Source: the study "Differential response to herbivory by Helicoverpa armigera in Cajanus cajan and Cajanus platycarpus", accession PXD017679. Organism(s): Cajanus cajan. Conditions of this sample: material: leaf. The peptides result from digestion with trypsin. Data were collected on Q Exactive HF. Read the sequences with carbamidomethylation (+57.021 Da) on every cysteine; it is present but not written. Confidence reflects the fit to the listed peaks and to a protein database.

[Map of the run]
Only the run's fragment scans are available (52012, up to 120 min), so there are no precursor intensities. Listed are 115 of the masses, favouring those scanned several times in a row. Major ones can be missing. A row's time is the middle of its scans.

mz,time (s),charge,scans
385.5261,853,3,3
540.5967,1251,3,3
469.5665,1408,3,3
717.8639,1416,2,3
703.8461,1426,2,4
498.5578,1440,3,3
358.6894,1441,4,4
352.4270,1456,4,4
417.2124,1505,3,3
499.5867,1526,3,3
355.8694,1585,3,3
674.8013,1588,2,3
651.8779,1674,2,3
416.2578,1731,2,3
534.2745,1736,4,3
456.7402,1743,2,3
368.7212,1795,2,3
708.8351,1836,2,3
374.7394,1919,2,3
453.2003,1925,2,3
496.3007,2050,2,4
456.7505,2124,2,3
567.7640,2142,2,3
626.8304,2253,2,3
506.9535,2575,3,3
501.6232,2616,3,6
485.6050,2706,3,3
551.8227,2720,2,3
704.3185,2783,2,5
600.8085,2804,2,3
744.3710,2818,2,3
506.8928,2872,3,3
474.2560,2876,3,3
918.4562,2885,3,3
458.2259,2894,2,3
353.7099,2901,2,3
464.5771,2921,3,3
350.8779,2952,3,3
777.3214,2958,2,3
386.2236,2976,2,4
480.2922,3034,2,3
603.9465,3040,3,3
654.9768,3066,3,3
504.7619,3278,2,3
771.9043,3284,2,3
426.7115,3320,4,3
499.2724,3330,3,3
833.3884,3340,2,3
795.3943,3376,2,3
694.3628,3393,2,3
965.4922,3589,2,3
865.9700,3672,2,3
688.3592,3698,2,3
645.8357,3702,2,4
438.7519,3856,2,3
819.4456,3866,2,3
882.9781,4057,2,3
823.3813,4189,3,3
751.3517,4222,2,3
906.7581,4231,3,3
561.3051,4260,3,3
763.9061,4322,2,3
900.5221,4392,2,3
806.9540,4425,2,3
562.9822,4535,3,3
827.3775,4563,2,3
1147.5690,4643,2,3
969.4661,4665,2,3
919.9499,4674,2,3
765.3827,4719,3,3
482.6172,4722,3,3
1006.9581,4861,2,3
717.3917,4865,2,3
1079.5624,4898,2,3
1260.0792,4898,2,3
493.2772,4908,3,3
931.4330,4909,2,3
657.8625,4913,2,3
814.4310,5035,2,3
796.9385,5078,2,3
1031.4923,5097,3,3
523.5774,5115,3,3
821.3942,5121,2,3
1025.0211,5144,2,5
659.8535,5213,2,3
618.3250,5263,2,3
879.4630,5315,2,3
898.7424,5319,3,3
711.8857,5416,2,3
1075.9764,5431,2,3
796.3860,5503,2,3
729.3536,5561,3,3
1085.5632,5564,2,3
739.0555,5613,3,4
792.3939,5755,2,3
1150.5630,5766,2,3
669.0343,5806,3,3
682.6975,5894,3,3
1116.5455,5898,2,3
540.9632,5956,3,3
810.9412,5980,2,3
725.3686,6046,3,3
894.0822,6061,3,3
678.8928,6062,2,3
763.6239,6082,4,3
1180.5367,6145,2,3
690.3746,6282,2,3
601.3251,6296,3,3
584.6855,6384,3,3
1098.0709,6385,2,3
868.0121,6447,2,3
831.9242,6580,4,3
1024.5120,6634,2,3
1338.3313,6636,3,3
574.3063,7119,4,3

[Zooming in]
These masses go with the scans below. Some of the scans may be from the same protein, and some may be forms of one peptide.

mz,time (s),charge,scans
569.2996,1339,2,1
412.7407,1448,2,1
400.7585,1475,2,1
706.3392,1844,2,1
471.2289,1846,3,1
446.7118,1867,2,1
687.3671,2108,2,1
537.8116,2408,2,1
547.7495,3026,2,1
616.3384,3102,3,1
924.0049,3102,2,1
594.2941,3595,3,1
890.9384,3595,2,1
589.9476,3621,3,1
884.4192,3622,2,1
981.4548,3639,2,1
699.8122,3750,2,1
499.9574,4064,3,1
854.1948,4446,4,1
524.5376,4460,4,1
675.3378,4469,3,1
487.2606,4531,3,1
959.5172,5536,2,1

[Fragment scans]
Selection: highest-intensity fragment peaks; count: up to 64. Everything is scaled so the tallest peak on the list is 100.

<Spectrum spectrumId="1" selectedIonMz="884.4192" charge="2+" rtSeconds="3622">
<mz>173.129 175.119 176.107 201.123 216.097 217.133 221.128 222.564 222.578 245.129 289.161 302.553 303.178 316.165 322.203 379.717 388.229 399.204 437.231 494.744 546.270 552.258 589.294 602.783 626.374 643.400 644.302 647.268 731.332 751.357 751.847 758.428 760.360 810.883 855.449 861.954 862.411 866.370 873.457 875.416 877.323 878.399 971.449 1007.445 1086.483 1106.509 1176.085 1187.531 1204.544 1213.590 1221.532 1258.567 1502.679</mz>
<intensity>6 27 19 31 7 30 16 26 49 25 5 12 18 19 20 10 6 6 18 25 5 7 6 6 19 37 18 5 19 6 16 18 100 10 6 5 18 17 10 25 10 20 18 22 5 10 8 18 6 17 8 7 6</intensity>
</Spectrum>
Assigned peaks:
ion	m/z
y1	175.12
y2	289.16
y3	388.23
y5	643.40
y6	758.43
y7	873.46
y7^2	437.23
y8^2	494.74
y9^2	552.26
y10	1204.54
y10^2	602.78
y13^2	760.36
y14^2	810.88
y5-NH3	626.37
y7-H2O	855.45
y8-NH3	971.45
y9-NH3	1086.48
y10-NH3	1187.53
y11-NH3	1258.57
y13-NH3	1502.68
y13-H2O^2	751.36
y13-NH3^2	751.85
b5-H2O	546.27
b13-H2O^2	731.33
a2	221.13
p-H2O^2	875.42
internal PF-CO	217.13
internal PF	245.13
internal PFA	316.17
internal PFATDD	647.27
Sequence: FTPFATDDDDVRVNR - 0.99
Protein: Alpha-amylase/subtilisin inhibitor (KK1_005895, A0A151U1V6)
Probable co-eluting peptide: SLGCQDVEFSPEDAGR, 2+, precursor 883.89. Ions: b2 201.12, y3 303.18, y6 644.30, y8 878.40, y9 1007.45, y10 1106.51, y11 1221.53

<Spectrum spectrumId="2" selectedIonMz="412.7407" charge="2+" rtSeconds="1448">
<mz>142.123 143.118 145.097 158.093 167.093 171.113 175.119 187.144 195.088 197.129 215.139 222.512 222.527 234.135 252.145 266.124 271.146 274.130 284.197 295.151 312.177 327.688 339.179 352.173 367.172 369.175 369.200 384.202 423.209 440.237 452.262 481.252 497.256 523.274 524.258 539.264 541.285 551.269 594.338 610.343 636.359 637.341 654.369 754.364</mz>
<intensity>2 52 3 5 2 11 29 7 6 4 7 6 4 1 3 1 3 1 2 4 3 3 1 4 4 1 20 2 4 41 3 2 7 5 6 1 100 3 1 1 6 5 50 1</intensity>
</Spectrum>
Assigned peaks:
ion	m/z
y1	175.12
y2	312.18
y3	369.20
y4	440.24
y5	541.29
y5^2	271.15
y6	654.37
y6^2	327.69
b2	171.11
b3	284.20
y1-NH3	158.09
y2-NH3	295.15
y3-NH3	352.17
y4-NH3	423.21
y5-H2O	523.27
y5-NH3	524.26
y6-H2O	636.36
y6-NH3	637.34
a2	143.12
internal GH-CO	167.09
internal IT-CO	187.14
internal GH	195.09
internal IT-H2O	197.13
internal IT	215.14
internal AGH	266.12
internal TAGH	367.17
Sequence: GIITAGHR - 0.99
Protein: Large ribosomal subunit protein uL2c (rpl2, A0A1D8DAX1)

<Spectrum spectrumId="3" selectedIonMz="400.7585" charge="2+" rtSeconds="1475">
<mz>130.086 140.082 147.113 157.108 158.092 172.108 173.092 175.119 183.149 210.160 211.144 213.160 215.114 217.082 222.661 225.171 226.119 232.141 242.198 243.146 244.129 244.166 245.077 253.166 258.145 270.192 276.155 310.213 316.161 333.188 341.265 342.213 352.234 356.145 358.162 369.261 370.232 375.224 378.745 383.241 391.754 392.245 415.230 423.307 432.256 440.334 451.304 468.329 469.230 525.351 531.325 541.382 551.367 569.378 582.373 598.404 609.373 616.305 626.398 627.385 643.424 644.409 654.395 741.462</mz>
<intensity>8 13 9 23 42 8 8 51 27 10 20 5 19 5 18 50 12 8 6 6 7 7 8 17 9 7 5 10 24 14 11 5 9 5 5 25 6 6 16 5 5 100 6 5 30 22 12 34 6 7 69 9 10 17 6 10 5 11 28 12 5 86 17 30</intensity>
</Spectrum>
Assigned peaks:
ion	m/z
y1	175.12
y2	232.14
y3	333.19
y4	432.26
y5	531.33
y6	644.41
b2	270.19
b3	369.26
b4	468.33
b5	569.38
b6	626.40
y1-H2O	157.11
y1-NH3	158.09
y2-NH3	215.11
y3-NH3	316.16
y4-NH3	415.23
y6-NH3	627.39
b2-NH3	253.17
b3-NH3	352.23
b4-NH3	451.30
b5-H2O	551.37
b6-NH3	609.37
a2	242.20
a3	341.27
a4	440.33
a5	541.38
a6	598.40
p-H2O^2	391.75
p-NH3^2	392.25
internal LV	213.16
internal VTG	258.15
Sequence: RLVVTGR - 0.99
Protein: Alpha-amylase/subtilisin inhibitor (KK1_005895, A0A151U1V6)

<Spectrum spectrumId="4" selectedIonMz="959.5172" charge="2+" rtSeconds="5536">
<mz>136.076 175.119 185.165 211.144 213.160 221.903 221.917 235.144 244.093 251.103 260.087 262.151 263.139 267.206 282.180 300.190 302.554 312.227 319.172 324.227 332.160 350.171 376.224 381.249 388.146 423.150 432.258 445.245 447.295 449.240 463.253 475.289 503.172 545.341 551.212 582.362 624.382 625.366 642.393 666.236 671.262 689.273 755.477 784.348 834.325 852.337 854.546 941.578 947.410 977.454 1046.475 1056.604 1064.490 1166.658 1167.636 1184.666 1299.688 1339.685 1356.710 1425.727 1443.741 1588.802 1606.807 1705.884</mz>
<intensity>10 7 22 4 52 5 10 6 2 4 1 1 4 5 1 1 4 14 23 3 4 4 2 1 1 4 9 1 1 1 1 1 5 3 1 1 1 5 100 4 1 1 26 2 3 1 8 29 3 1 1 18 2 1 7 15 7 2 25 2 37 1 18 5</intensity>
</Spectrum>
Assigned peaks:
ion	m/z
y1	175.12
y2	262.15
y3	319.17
y4	432.26
y5	545.34
y6	642.39
y7	755.48
y8	854.55
y9	941.58
y10	1056.60
y11	1184.67
y12	1299.69
y13	1356.71
y14	1443.74
y15	1606.81
y16	1705.88
b2	213.16
b3	312.23
b4	475.29
b9	977.45
b10	1064.49
y6-H2O	624.38
y6-NH3	625.37
y11-H2O	1166.66
y11-NH3	1167.64
y13-NH3	1339.69
y14-H2O	1425.73
y15-H2O	1588.80
b10-H2O	1046.48
a2	185.17
a4	447.30
internal IP	211.14
internal VY-CO	235.14
internal DQ	244.09
internal YS	251.10
internal SGD	260.09
internal VY	263.14
internal SVI-H2O	282.18
internal SVI	300.19
internal IPL	324.23
internal VYS-H2O	332.16
internal VYS	350.17
internal LVY	376.22
internal PLIG	381.25
internal SGDQ	388.15
internal YSGD	423.15
internal LVYS	463.25
imm Y	136.08
Sequence: VLVYSGDQDSVIPLIGSR - 0.99
Protein: Carboxypeptidase (KK1_009666, A0A151TTU7)

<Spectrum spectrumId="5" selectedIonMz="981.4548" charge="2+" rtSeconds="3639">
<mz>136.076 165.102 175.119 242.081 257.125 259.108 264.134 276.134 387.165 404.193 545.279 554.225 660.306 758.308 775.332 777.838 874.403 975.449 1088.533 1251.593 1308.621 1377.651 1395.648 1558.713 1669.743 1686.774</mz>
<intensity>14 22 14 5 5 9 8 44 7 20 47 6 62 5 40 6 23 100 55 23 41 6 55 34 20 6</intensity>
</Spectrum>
Assigned peaks:
ion	m/z
y1	175.12
y4	545.28
y5	660.31
y6	775.33
y7	874.40
y8	975.45
y9	1088.53
y10	1251.59
y11	1308.62
y12	1395.65
y13	1558.71
y14	1686.77
b2	276.13
b3	404.19
y6-NH3	758.31
y12-H2O	1377.65
y14-NH3	1669.74
b2-NH3	259.11
b3-NH3	387.17
internal QQ	257.13
imm Y	136.08
Sequence: FQQYSGYITVDDQNQR - 0.99
Protein: Carboxypeptidase (KK1_009666, A0A151TTU7)

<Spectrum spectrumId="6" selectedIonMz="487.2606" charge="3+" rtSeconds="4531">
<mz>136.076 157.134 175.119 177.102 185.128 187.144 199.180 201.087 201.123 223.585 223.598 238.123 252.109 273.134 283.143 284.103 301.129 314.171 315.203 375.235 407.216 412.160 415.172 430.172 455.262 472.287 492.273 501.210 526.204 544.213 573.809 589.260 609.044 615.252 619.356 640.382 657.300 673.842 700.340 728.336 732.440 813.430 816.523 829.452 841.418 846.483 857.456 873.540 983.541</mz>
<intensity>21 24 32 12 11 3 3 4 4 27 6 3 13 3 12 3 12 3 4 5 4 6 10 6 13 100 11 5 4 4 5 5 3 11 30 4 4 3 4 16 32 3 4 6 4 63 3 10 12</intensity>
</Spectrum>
Assigned peaks:
ion	m/z
y1	175.12
y3	375.24
y4	472.29
y5	619.36
y6	732.44
y7	846.48
y8	983.54
y8^2	492.27
y9^2	573.81
y11^2	673.84
b2	185.13
b3	314.17
b6	728.34
b7	841.42
y4-NH3	455.26
y7-NH3	829.45
a2	157.13
a6	700.34
a7	813.43
internal AE	201.09
internal SL	201.12
internal HN	252.11
internal YH-CO	273.13
internal YH	301.13
internal EYH-H2O	412.16
internal YHN	415.17
internal EYH	430.17
internal AEYH	501.21
internal EYHN	544.21
imm Y	136.08
Sequence: LAEYHNLFPSLR - 0.99
Protein: glutaminase (KK1_024395, A0A151SGI6)

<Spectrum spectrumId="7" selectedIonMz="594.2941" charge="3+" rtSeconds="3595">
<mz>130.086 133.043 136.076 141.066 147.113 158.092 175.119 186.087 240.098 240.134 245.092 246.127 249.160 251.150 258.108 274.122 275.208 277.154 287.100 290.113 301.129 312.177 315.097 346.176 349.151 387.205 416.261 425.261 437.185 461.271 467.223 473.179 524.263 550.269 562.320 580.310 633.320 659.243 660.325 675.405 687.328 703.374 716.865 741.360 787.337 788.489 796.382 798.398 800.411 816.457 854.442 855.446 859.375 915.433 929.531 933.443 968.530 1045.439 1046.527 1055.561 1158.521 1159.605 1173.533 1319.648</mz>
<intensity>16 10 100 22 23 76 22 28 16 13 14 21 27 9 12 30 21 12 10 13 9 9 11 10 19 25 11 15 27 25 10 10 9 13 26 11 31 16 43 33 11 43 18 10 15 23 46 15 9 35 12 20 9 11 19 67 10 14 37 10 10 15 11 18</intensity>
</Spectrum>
Assigned peaks:
ion	m/z
y1	147.11
y2	275.21
y4	461.27
y6	633.32
y7	796.38
y8	933.44
y8^2	467.22
y9	1046.53
y10	1159.61
y10^2	580.31
y11	1319.65
y11^2	660.33
y12^2	716.87
y13^2	798.40
b2	186.09
b3	349.15
y1-NH3	130.09
y8-H2O	915.43
a2	158.09
internal IC-CO	246.13
internal YI-CO	249.16
internal IH	251.15
internal IC	274.12
internal YI	277.15
internal HY	301.13
internal ICL	387.21
internal YIC	437.19
internal HYGD	473.18
internal CLIH	524.26
internal YICL	550.27
imm C(cam)	133.04
imm Y	136.08
Sequence: NAYICLIHYGDGEKK - 0.99
Protein: Large ribosomal subunit protein uL2c (rpl2, A0A1D8DAX1)

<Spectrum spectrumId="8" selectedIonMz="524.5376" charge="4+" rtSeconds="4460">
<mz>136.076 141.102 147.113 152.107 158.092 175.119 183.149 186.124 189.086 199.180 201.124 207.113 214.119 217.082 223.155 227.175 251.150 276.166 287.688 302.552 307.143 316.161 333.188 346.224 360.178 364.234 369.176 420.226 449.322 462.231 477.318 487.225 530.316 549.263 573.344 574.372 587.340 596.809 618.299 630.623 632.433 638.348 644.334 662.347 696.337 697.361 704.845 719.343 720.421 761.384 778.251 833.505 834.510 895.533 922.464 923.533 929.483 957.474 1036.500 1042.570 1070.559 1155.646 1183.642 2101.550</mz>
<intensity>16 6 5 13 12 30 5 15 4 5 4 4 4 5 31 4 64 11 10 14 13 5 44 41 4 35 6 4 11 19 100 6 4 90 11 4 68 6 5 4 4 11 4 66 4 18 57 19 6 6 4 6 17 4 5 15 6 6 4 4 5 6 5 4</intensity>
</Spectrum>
Assigned peaks:
ion	m/z
y1	175.12
y2	276.17
y3	333.19
y4	462.23
y5	549.26
y6	662.35
y8	922.46
y9	1036.50
y10^2	596.81
y12^2	704.85
y13^2	761.38
b2	251.15
b3	364.23
b4	477.32
b5	574.37
b5^2	287.69
b9^2	530.32
b10^2	587.34
y1-NH3	158.09
y3-NH3	316.16
y6-H2O	644.33
y12-NH3^2	696.34
b3-H2O	346.22
a2	223.16
a4	449.32
internal TD-CO	189.09
internal LL-CO	199.18
internal LS	201.12
internal TD	217.08
internal LL	227.18
internal TDRN	487.23
internal PITDRN	697.36
imm Y	136.08
Sequence: HLLLPITDRNPYLSEGTR - 0.99
Protein: UspA domain-containing protein (KK1_038887, A0A151RBM4)

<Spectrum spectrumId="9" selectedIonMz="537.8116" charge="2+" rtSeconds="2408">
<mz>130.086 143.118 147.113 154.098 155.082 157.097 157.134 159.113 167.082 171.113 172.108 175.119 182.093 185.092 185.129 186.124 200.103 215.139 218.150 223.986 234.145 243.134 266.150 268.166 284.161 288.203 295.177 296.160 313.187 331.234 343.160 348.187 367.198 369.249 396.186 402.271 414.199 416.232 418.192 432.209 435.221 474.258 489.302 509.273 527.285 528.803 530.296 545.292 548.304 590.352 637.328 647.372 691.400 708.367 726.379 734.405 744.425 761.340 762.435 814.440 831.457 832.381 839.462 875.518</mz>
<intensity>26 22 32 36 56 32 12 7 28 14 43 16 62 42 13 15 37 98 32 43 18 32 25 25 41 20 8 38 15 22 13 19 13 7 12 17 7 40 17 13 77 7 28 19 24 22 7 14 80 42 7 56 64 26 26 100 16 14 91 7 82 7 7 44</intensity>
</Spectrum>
Assigned peaks:
ion	m/z
y1	147.11
y2	218.15
y3	331.23
y4	402.27
y5	489.30
y6	590.35
y7	691.40
y8	762.44
y9	875.52
b2	200.10
b3	313.19
y1-NH3	130.09
y8-H2O	744.43
b2-H2O	182.09
b3-H2O	295.18
b3-NH3	296.16
b4-NH3	367.20
b8-H2O	726.38
b9-H2O	839.46
a2	172.11
p-H2O^2	528.80
Sequence: QAIATTSALAK - 0.99
Protein: UspA domain-containing protein (KK1_038887, A0A151RBM4)
Probable co-eluting peptide: IEPSVISNSK, 2+, precursor 537.29. Ions: y2 234.15, b2 243.13, y3 348.19, y4 435.22, y5 548.30, y6 647.37, y7 734.41, y8 831.46

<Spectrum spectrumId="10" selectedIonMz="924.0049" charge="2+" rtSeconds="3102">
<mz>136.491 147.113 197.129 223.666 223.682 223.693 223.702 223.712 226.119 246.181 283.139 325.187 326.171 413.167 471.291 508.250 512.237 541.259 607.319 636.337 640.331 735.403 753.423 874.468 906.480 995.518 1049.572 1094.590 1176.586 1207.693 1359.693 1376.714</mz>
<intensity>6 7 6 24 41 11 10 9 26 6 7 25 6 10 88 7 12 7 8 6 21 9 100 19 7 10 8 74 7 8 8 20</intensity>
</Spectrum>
Assigned peaks:
ion	m/z
y1	147.11
y2	246.18
y4	471.29
y11	1207.69
y16^2	874.47
b2	197.13
b3	326.17
b5	512.24
b6	640.33
b7	753.42
b10	1094.59
b13	1376.71
b7-H2O	735.40
b13-NH3	1359.69
internal QP	226.12
internal PGQ	283.14
internal NLP	325.19
internal PEAD	413.17
internal PGQPQ	508.25
internal PEADK	541.26
internal PGQPQV	607.32
Sequence: VPEADKINNLPGQPQVK - 0.99
Protein: Carboxypeptidase (KK1_009666, A0A151TTU7)

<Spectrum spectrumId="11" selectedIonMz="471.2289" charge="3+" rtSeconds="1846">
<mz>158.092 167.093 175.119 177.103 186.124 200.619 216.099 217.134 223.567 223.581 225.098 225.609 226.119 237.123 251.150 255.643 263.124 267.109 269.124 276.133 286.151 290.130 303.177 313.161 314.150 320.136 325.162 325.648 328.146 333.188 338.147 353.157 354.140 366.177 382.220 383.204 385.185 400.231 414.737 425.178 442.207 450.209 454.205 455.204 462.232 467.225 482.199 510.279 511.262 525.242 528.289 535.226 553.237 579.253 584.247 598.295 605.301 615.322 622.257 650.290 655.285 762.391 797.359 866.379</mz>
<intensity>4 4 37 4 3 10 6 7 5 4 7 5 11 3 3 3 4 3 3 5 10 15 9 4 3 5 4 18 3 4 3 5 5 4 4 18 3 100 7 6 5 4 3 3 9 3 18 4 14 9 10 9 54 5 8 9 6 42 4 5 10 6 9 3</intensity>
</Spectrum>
Assigned peaks:
ion	m/z
y1	175.12
y2	303.18
y3	400.23
y3^2	200.62
y4	528.29
y5	615.32
y6	762.39
b3	216.10
b4	353.16
b5	482.20
b6	553.24
b7	650.29
b7^2	325.65
b8	797.36
y1-NH3	158.09
y2-NH3	286.15
y3-H2O	382.22
y3-NH3	383.20
y4-H2O	510.28
y4-NH3	511.26
y5-NH3	598.30
b6-H2O	535.23
b9-H2O	866.38
a4	325.16
a5	454.21
a6	525.24
internal SH	225.10
internal QP	226.12
internal HE	267.11
internal HEA-H2O	320.14
internal HEA	338.15
internal SHE	354.14
internal ASHE	425.18
Sequence: GASHEAPFSQPQR - 0.99
Protein: Carboxypeptidase (KK1_009666, A0A151TTU7)

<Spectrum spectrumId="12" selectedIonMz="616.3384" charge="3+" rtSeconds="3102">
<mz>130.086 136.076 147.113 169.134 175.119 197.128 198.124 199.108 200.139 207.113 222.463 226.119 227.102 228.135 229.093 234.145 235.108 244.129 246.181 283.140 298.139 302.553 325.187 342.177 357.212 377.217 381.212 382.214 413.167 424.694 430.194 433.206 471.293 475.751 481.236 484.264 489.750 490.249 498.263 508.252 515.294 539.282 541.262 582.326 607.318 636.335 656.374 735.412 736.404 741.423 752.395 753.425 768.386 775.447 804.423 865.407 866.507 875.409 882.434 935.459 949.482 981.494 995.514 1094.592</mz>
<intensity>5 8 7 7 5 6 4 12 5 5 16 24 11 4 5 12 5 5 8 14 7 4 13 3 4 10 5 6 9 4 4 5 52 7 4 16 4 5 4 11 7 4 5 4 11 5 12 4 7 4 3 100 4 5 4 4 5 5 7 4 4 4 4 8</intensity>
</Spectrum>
The same neutral mass as scan 10, at another charge and at about the same time. Recurring here: scan 10's b2, b7, b10, y1, y2 and y4.
Assigned peaks:
ion	m/z
y1	147.11
y2	246.18
y4	471.29
y6	656.37
y8	866.51
b2	197.13
b7	753.43
b7^2	377.22
b9	981.49
b10	1094.59
y1-NH3	130.09
y3-NH3	357.21
y5-NH3	582.33
y7-NH3	736.40
b7-H2O	735.41
b10-NH3^2	539.28
a2	169.13
internal QP-CO	198.12
internal PE-CO	199.11
internal IN-CO	200.14
internal QP	226.12
internal PE	227.10
internal IN	228.14
internal NN	229.09
internal DK	244.13
internal PGQ	283.14
internal PEA	298.14
internal NLP	325.19
internal INN	342.18
internal PEAD	413.17
internal PGQPQ	508.25
internal PEADK	541.26
internal PGQPQV	607.32
Sequence: VPEADKINNLPGQPQVK - 0.99
Protein: Carboxypeptidase (KK1_009666, A0A151TTU7)

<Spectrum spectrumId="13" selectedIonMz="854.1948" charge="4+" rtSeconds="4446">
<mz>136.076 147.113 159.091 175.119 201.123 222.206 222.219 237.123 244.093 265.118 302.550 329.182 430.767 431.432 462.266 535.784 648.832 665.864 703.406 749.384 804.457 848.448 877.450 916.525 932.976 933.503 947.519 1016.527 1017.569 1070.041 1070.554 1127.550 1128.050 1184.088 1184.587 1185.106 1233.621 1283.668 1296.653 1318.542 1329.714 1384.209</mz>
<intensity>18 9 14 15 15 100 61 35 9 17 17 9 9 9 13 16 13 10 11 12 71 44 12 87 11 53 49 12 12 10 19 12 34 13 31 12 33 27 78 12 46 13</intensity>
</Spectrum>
Assigned peaks:
ion	m/z
y1	175.12
y4	462.27
y6	703.41
y7	804.46
y8	933.50
y9	1070.55
y9^2	535.78
y11	1296.65
y11^2	648.83
y15^2	877.45
y18^2	1070.04
y19^2	1127.55
y20^2	1184.09
y21^2	1233.62
b7	749.38
b8	848.45
b9	947.52
y16-NH3^2	932.98
internal TV	201.12
internal GAD	244.09
internal QLS	329.18
imm Y	136.08
y19^2+i	1128.05
y20^2+i	1184.59
Sequence: KYGADITVVVIDEQQKESLPEHETQLSSIR via the M+1 peak - 0.90
Protein: UspA domain-containing protein (KK1_038887, A0A151RBM4)

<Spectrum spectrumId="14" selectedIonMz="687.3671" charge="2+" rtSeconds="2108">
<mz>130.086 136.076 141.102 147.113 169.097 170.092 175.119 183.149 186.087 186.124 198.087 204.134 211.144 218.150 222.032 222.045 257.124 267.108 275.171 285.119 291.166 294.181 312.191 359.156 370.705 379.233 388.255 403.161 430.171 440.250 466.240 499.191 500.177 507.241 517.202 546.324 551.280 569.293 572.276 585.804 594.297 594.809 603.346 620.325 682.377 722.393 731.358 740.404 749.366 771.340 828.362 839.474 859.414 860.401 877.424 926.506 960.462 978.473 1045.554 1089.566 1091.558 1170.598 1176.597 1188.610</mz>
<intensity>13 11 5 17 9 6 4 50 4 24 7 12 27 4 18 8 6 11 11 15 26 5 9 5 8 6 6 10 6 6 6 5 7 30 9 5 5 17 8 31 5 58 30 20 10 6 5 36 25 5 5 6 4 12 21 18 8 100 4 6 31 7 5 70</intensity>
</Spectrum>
Assigned peaks:
ion	m/z
y1	147.11
y2	204.13
y3	291.17
y5	507.24
y6	620.33
y7	749.37
y8	877.42
y9	978.47
y10	1091.56
y11	1188.61
y11^2	594.81
b2	186.12
b11	1170.60
b11^2	585.80
y1-NH3	130.09
y7-H2O	731.36
y8-H2O	859.41
y8-NH3	860.40
y9-H2O	960.46
b2-NH3	169.10
b4-NH3	379.23
internal PL-CO	183.15
internal PL	211.14
internal PLT-H2O	294.18
internal PLT	312.19
internal TQE	359.16
internal PLTQ	440.25
internal PLTQE	569.29
internal PLTQEI	682.38
Sequence: GKPLTQEISESGK - 0.99
Protein: UPF0587 protein C1orf123 isogeny family (KK1_023038, A0A151T0W9)

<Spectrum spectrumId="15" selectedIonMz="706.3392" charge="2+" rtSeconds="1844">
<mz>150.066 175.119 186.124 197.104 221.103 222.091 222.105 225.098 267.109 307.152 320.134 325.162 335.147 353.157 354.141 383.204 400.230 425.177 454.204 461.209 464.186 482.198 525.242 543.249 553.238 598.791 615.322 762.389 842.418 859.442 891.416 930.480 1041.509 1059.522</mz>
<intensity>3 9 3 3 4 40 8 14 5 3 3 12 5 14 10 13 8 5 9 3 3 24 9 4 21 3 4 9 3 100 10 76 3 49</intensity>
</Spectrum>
The same neutral mass as scan 11, in a different charge state and at about the same time. The peaks in common include scan 11's b4, b5, b6, y1, y3, y5 and y6.
Assigned peaks:
ion	m/z
y1	175.12
y3	400.23
y5	615.32
y6	762.39
y7	859.44
y8	930.48
y9	1059.52
y10^2	598.79
b4	353.16
b5	482.20
b6	553.24
y3-NH3	383.20
y7-NH3	842.42
y9-H2O	1041.51
b4-H2O	335.15
b5-H2O	464.19
a4	325.16
a5	454.20
a6	525.24
internal SH-CO	197.10
internal SH	225.10
internal HE	267.11
internal SHE	354.14
internal ASHE	425.18
Sequence: GASHEAPFSQPQR - 0.99
Protein: Carboxypeptidase (KK1_009666, A0A151TTU7)

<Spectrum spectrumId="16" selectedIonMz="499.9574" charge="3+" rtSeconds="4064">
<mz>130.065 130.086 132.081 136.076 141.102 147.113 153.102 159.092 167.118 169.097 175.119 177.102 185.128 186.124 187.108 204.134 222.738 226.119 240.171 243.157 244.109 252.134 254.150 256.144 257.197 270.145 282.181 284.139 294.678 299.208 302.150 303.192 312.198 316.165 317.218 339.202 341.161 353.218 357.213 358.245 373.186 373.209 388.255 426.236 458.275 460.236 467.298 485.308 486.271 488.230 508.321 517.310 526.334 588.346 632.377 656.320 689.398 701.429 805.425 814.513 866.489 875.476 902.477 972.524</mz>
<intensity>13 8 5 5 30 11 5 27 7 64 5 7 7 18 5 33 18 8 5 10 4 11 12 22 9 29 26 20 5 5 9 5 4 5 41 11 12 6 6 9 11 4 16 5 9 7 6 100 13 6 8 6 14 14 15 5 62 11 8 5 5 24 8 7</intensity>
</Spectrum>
Assigned peaks:
ion	m/z
y1	147.11
y2	204.13
y3	317.22
y4	388.26
y5	485.31
y5^2	243.16
y6	632.38
y7	689.40
y8	875.48
y9	972.52
b2	257.20
b5	526.33
b6^2	312.20
b8	866.49
y1-NH3	130.09
y2-H2O	186.12
y2-NH3	187.11
y3-H2O	299.21
b2-NH3	240.17
b5-H2O	508.32
b6-H2O^2	303.19
internal PA-CO	141.10
internal PA	169.10
internal AL	185.13
internal WG	244.11
internal PAT-H2O	252.13
internal PW-CO	256.14
internal PAT	270.15
internal PAL	282.18
internal PW	284.14
internal GFP	302.15
internal FPA	316.17
internal PALG	339.20
internal PWG	341.16
internal GFPA	373.19
internal PWGF	488.23
internal PWGFPA	656.32
imm W	159.09
Sequence: KKPATPWGFPALGK - 0.99
Protein: Large ribosomal subunit protein uL2c (rpl2, A0A1D8DAX1)

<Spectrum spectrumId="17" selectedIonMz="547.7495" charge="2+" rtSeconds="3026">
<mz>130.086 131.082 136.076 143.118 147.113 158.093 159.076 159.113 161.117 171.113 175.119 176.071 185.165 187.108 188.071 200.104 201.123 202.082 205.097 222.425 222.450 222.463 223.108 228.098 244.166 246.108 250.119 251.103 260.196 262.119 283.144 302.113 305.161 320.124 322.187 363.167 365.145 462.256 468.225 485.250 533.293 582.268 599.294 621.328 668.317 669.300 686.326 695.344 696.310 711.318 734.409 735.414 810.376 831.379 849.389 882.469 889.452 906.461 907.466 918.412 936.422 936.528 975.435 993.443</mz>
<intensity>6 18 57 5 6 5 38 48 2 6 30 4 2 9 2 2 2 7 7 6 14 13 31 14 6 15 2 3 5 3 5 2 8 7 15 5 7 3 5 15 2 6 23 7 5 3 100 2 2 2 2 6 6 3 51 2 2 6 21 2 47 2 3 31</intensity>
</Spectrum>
Assigned peaks:
ion	m/z
y1	175.12
y2	322.19
y3	485.25
y4	599.29
y5	686.33
y6	849.39
y7	936.42
y8	993.44
b2	159.08
b3	246.11
y1-NH3	158.09
y2-NH3	305.16
y3-NH3	468.23
y4-NH3	582.27
y5-H2O	668.32
y5-NH3	669.30
y6-H2O	831.38
y7-H2O	918.41
y8-H2O	975.44
b3-H2O	228.10
a2	131.08
internal SN	202.08
internal SY-CO	223.11
internal SY	251.10
internal YSN	365.15
imm Y	136.08
Sequence: TGSYSNYFR - 0.99
Protein: Alpha-amylase/subtilisin inhibitor (KK1_005895, A0A151U1V6)

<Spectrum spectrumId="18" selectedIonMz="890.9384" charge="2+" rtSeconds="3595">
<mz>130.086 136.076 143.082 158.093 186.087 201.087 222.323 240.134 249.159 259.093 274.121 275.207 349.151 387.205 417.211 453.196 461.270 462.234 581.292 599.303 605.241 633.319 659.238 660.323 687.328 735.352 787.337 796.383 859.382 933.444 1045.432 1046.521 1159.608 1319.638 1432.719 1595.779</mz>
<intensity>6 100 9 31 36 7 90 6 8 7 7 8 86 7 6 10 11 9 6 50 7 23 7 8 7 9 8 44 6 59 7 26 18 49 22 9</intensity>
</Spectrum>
Same neutral mass as scan 7, at another charge and at about the same time. Recurring here: scan 7's y4, y6, y7, y8, y9, y10, y11 and y11^2.
Assigned peaks:
ion	m/z
y2	275.21
y4	461.27
y6	633.32
y7	796.38
y8	933.44
y9	1046.52
y10	1159.61
y11	1319.64
y11^2	660.32
y12	1432.72
y13	1595.78
b2	186.09
b3	349.15
b4	462.23
b6	735.35
y1-NH3	130.09
b5-NH3	605.24
a2	158.09
internal IC	274.12
internal ICL	387.21
imm Y	136.08
Sequence: NAYICLIHYGDGEKK - 0.99
Protein: Large ribosomal subunit protein uL2c (rpl2, A0A1D8DAX1)

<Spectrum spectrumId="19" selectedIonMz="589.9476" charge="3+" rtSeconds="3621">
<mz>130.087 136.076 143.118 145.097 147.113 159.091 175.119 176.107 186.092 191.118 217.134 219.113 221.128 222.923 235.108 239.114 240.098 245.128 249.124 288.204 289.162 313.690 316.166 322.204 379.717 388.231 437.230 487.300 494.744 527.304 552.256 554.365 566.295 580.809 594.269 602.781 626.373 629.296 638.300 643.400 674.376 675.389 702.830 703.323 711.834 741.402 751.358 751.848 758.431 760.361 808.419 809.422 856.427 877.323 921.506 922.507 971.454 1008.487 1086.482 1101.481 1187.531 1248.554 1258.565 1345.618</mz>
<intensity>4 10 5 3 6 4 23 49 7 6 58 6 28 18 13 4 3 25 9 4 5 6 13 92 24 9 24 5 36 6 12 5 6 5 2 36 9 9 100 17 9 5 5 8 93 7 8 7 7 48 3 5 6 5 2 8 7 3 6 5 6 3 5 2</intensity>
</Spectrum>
Same neutral mass as scan 1, in a different charge state and at about the same time. Shared peaks include scan 1's y3, y5, y6, y7^2, y8^2, y9^2, y10^2 and y13^2.
Assigned peaks:
ion	m/z
y1	175.12
y2	289.16
y3	388.23
y5	643.40
y5^2	322.20
y6	758.43
y6^2	379.72
y7^2	437.23
y8^2	494.74
y9^2	552.26
y10^2	602.78
y11^2	638.30
y12^2	711.83
y13^2	760.36
b2	249.12
y4-NH3	527.30
y5-NH3	626.37
y5-NH3^2	313.69
y6-NH3	741.40
y7-NH3	856.43
y8-NH3	971.45
y9-NH3	1086.48
y10-NH3	1187.53
y10-NH3^2	594.27
y11-NH3	1258.57
y11-H2O^2	629.30
y12-H2O^2	702.83
y12-NH3^2	703.32
y13-H2O^2	751.36
y13-NH3^2	751.85
a2	221.13
internal FA-CO	191.12
internal PF-CO	217.13
internal FA	219.11
internal PF	245.13
internal PFA	316.17
Sequence: FTPFATDDDDVRVNR - 0.99
Protein: Alpha-amylase/subtilisin inhibitor (KK1_005895, A0A151U1V6)

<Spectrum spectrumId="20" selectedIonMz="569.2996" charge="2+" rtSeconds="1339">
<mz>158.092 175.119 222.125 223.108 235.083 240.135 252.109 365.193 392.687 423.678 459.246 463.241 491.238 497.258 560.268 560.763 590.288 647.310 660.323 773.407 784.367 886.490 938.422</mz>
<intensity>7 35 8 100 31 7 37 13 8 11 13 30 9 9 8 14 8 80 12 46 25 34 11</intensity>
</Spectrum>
Assigned peaks:
ion	m/z
y1	175.12
y4	497.26
y5	660.32
y6	773.41
y7	886.49
b2	252.11
b3	365.19
y1-NH3	158.09
b2-NH3	235.08
Sequence: NHLIYGQHR - 0.99
Protein: Large ribosomal subunit protein uL2c (rpl2, A0A1D8DAX1)

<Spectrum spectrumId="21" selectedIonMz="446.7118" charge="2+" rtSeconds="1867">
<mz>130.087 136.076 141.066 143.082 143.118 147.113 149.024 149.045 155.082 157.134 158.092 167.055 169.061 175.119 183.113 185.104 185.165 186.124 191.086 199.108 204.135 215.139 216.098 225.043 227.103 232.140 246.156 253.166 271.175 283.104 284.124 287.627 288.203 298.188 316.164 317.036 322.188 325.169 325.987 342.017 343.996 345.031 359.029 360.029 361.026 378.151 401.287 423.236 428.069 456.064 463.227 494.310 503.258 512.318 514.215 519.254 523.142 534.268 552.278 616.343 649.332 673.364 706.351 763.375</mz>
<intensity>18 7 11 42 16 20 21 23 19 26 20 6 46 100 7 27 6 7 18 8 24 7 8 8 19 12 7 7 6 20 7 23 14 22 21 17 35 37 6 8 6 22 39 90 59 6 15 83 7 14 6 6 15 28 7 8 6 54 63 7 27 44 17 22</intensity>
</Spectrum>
Assigned peaks:
ion	m/z
y1	175.12
y2	322.19
y3	423.24
y4	552.28
y5	649.33
y5^2	325.17
y6	706.35
y7	763.38
y1-NH3	158.09
y4-H2O	534.27
y5-H2O^2	316.16
b2-H2O	169.06
a3	216.10
internal GPE	284.12
Sequence: EGGPETFR - 0.99
Protein: glutaminase (KK1_024395, A0A151SGI6)

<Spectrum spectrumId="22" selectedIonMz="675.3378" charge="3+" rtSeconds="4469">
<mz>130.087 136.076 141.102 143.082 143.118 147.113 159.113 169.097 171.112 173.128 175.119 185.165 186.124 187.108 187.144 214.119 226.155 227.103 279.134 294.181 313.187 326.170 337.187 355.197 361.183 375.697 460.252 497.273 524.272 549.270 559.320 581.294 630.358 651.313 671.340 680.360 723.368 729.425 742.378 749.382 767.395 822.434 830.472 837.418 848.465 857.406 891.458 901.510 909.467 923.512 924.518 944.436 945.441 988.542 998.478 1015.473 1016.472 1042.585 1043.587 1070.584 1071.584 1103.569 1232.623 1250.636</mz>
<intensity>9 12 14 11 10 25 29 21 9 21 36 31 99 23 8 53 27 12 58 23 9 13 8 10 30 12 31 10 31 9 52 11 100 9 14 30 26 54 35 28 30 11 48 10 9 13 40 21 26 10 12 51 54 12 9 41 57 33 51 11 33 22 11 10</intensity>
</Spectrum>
Assigned peaks:
ion	m/z
y1	147.11
y2	294.18
y4	524.27
y5	671.34
y6	742.38
y7	857.41
y8	944.44
y9	1015.47
b2	143.08
b5	497.27
b7	723.37
b8	822.43
b9	909.47
y1-NH3	130.09
b9-H2O	891.46
internal PEV	326.17
internal PKE-H2O	337.19
internal PKE	355.20
internal PKEPE	581.29
internal PKEPEV	680.36
y8+i	945.44
y9+i	1016.47
Sequence: AAPKEPEVSVASDAFTEFK via the M+1 peak - 0.99
Protein: UspA domain-containing protein (KK1_038887, A0A151RBM4)

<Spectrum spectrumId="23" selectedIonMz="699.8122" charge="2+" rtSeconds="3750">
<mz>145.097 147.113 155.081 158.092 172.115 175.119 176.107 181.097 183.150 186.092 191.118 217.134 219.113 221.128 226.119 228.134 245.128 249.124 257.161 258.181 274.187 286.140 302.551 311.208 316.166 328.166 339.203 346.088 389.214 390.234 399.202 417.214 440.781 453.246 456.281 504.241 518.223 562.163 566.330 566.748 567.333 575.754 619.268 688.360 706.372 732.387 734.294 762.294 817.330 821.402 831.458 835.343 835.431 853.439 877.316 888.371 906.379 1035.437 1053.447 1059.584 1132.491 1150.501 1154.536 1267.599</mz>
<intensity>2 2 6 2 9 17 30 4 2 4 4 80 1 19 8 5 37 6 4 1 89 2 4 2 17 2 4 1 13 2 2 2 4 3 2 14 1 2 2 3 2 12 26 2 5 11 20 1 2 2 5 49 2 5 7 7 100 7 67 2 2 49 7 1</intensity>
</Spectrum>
Against scan 19, this peptide measures about 369.21 Da lighter. Recurring here: that scan's b2 and y1. Shifted by that mass, divided by the ion's charge: scan 19's y5 to 274.19 (y2 here), y6 to 389.21 (y3 here), y13^2 to 575.75 (y10^2 here).
Assigned peaks:
ion	m/z
y1	175.12
y2	274.19
y3	389.21
y4	504.24
y5	619.27
y6	734.29
y7	835.34
y8	906.38
y9	1053.45
y10	1150.50
y10^2	575.75
b2	249.12
y1-NH3	158.09
y2-NH3	257.16
y7-H2O	817.33
y8-H2O	888.37
y9-H2O	1035.44
y9-H2O^2	518.22
y10-H2O	1132.49
y10-H2O^2	566.75
b3-H2O	328.17
a2	221.13
internal FA-CO	191.12
internal PF-CO	217.13
internal FA	219.11
internal PF	245.13
internal PFA	316.17
internal DDD	346.09
internal TPFA	417.21
Sequence: FTPFATDDDDVR - 0.99
Protein: Alpha-amylase/subtilisin inhibitor (KK1_005895, A0A151U1V6)

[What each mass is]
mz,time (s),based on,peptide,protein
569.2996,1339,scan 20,NHLIYGQHR,rpl2
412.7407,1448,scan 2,GIITAGHR,rpl2
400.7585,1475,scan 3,RLVVTGR,Alpha-amylase/subtilisin inhibitor (A0A151U1V6)
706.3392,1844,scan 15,GASHEAPFSQPQR,Carboxypeptidase (A0A151TTU7)
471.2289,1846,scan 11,GASHEAPFSQPQR,Carboxypeptidase (A0A151TTU7)
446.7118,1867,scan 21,EGGPETFR,glutaminase (A0A151SGI6)
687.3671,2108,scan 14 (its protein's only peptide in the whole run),GKPLTQEISESGK,UPF0587 protein C1orf123 isogeny family (A0A151T0W9) (rests on one peptide)
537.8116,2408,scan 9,QAIATTSALAK,UspA domain-containing protein (A0A151RBM4)
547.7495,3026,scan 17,TGSYSNYFR,Alpha-amylase/subtilisin inhibitor (A0A151U1V6)
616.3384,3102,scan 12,VPEADKINNLPGQPQVK,Carboxypeptidase (A0A151TTU7)
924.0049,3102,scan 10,VPEADKINNLPGQPQVK,Carboxypeptidase (A0A151TTU7)
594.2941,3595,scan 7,NAYICLIHYGDGEKK,rpl2
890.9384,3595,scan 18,NAYICLIHYGDGEKK,rpl2
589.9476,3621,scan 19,FTPFATDDDDVRVNR,Alpha-amylase/subtilisin inhibitor (A0A151U1V6)
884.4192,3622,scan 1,FTPFATDDDDVRVNR,Alpha-amylase/subtilisin inhibitor (A0A151U1V6)
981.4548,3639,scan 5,FQQYSGYITVDDQNQR,Carboxypeptidase (A0A151TTU7)
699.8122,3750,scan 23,FTPFATDDDDVR,Alpha-amylase/subtilisin inhibitor (A0A151U1V6)
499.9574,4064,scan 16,KKPATPWGFPALGK,rpl2
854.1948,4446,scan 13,KYGADITVVVIDEQQKESLPEHETQLSSIR via the M+1 peak,UspA domain-containing protein (A0A151RBM4)
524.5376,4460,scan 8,HLLLPITDRNPYLSEGTR,UspA domain-containing protein (A0A151RBM4)
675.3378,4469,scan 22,AAPKEPEVSVASDAFTEFK via the M+1 peak,UspA domain-containing protein (A0A151RBM4)
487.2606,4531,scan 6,LAEYHNLFPSLR,glutaminase (A0A151SGI6)
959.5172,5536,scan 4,VLVYSGDQDSVIPLIGSR,Carboxypeptidase (A0A151TTU7)

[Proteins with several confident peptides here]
- Scans 1, 3, 17, 19 and 23: 4 peptides of Alpha-amylase/subtilisin inhibitor (KK1_005895, A0A151U1V6). These scans cover residues 83-97, 128-134 and 138-146 of its 201 residues.
- Scans 2, 7, 16, 18 and 20: 4 peptides of Large ribosomal subunit protein uL2c (rpl2, A0A1D8DAX1). These scans cover residues 29-37, 46-53, 87-101 and 244-257 of its 276 residues.
- Scans 4, 5, 10, 11, 12 and 15: 4 peptides of Carboxypeptidase (KK1_009666, A0A151TTU7). These scans cover residues 19-51, 360-377 and 422-434 of its 451 residues.
- Scans 6 and 21: 2 peptides of glutaminase (KK1_024395, A0A151SGI6). These scans cover residues 55-66 and 132-139 of its 253 residues.
- Scans 8, 9, 13 and 22: 4 peptides of UspA domain-containing protein (KK1_038887, A0A151RBM4). These scans cover residues 65-142 of its 211 residues.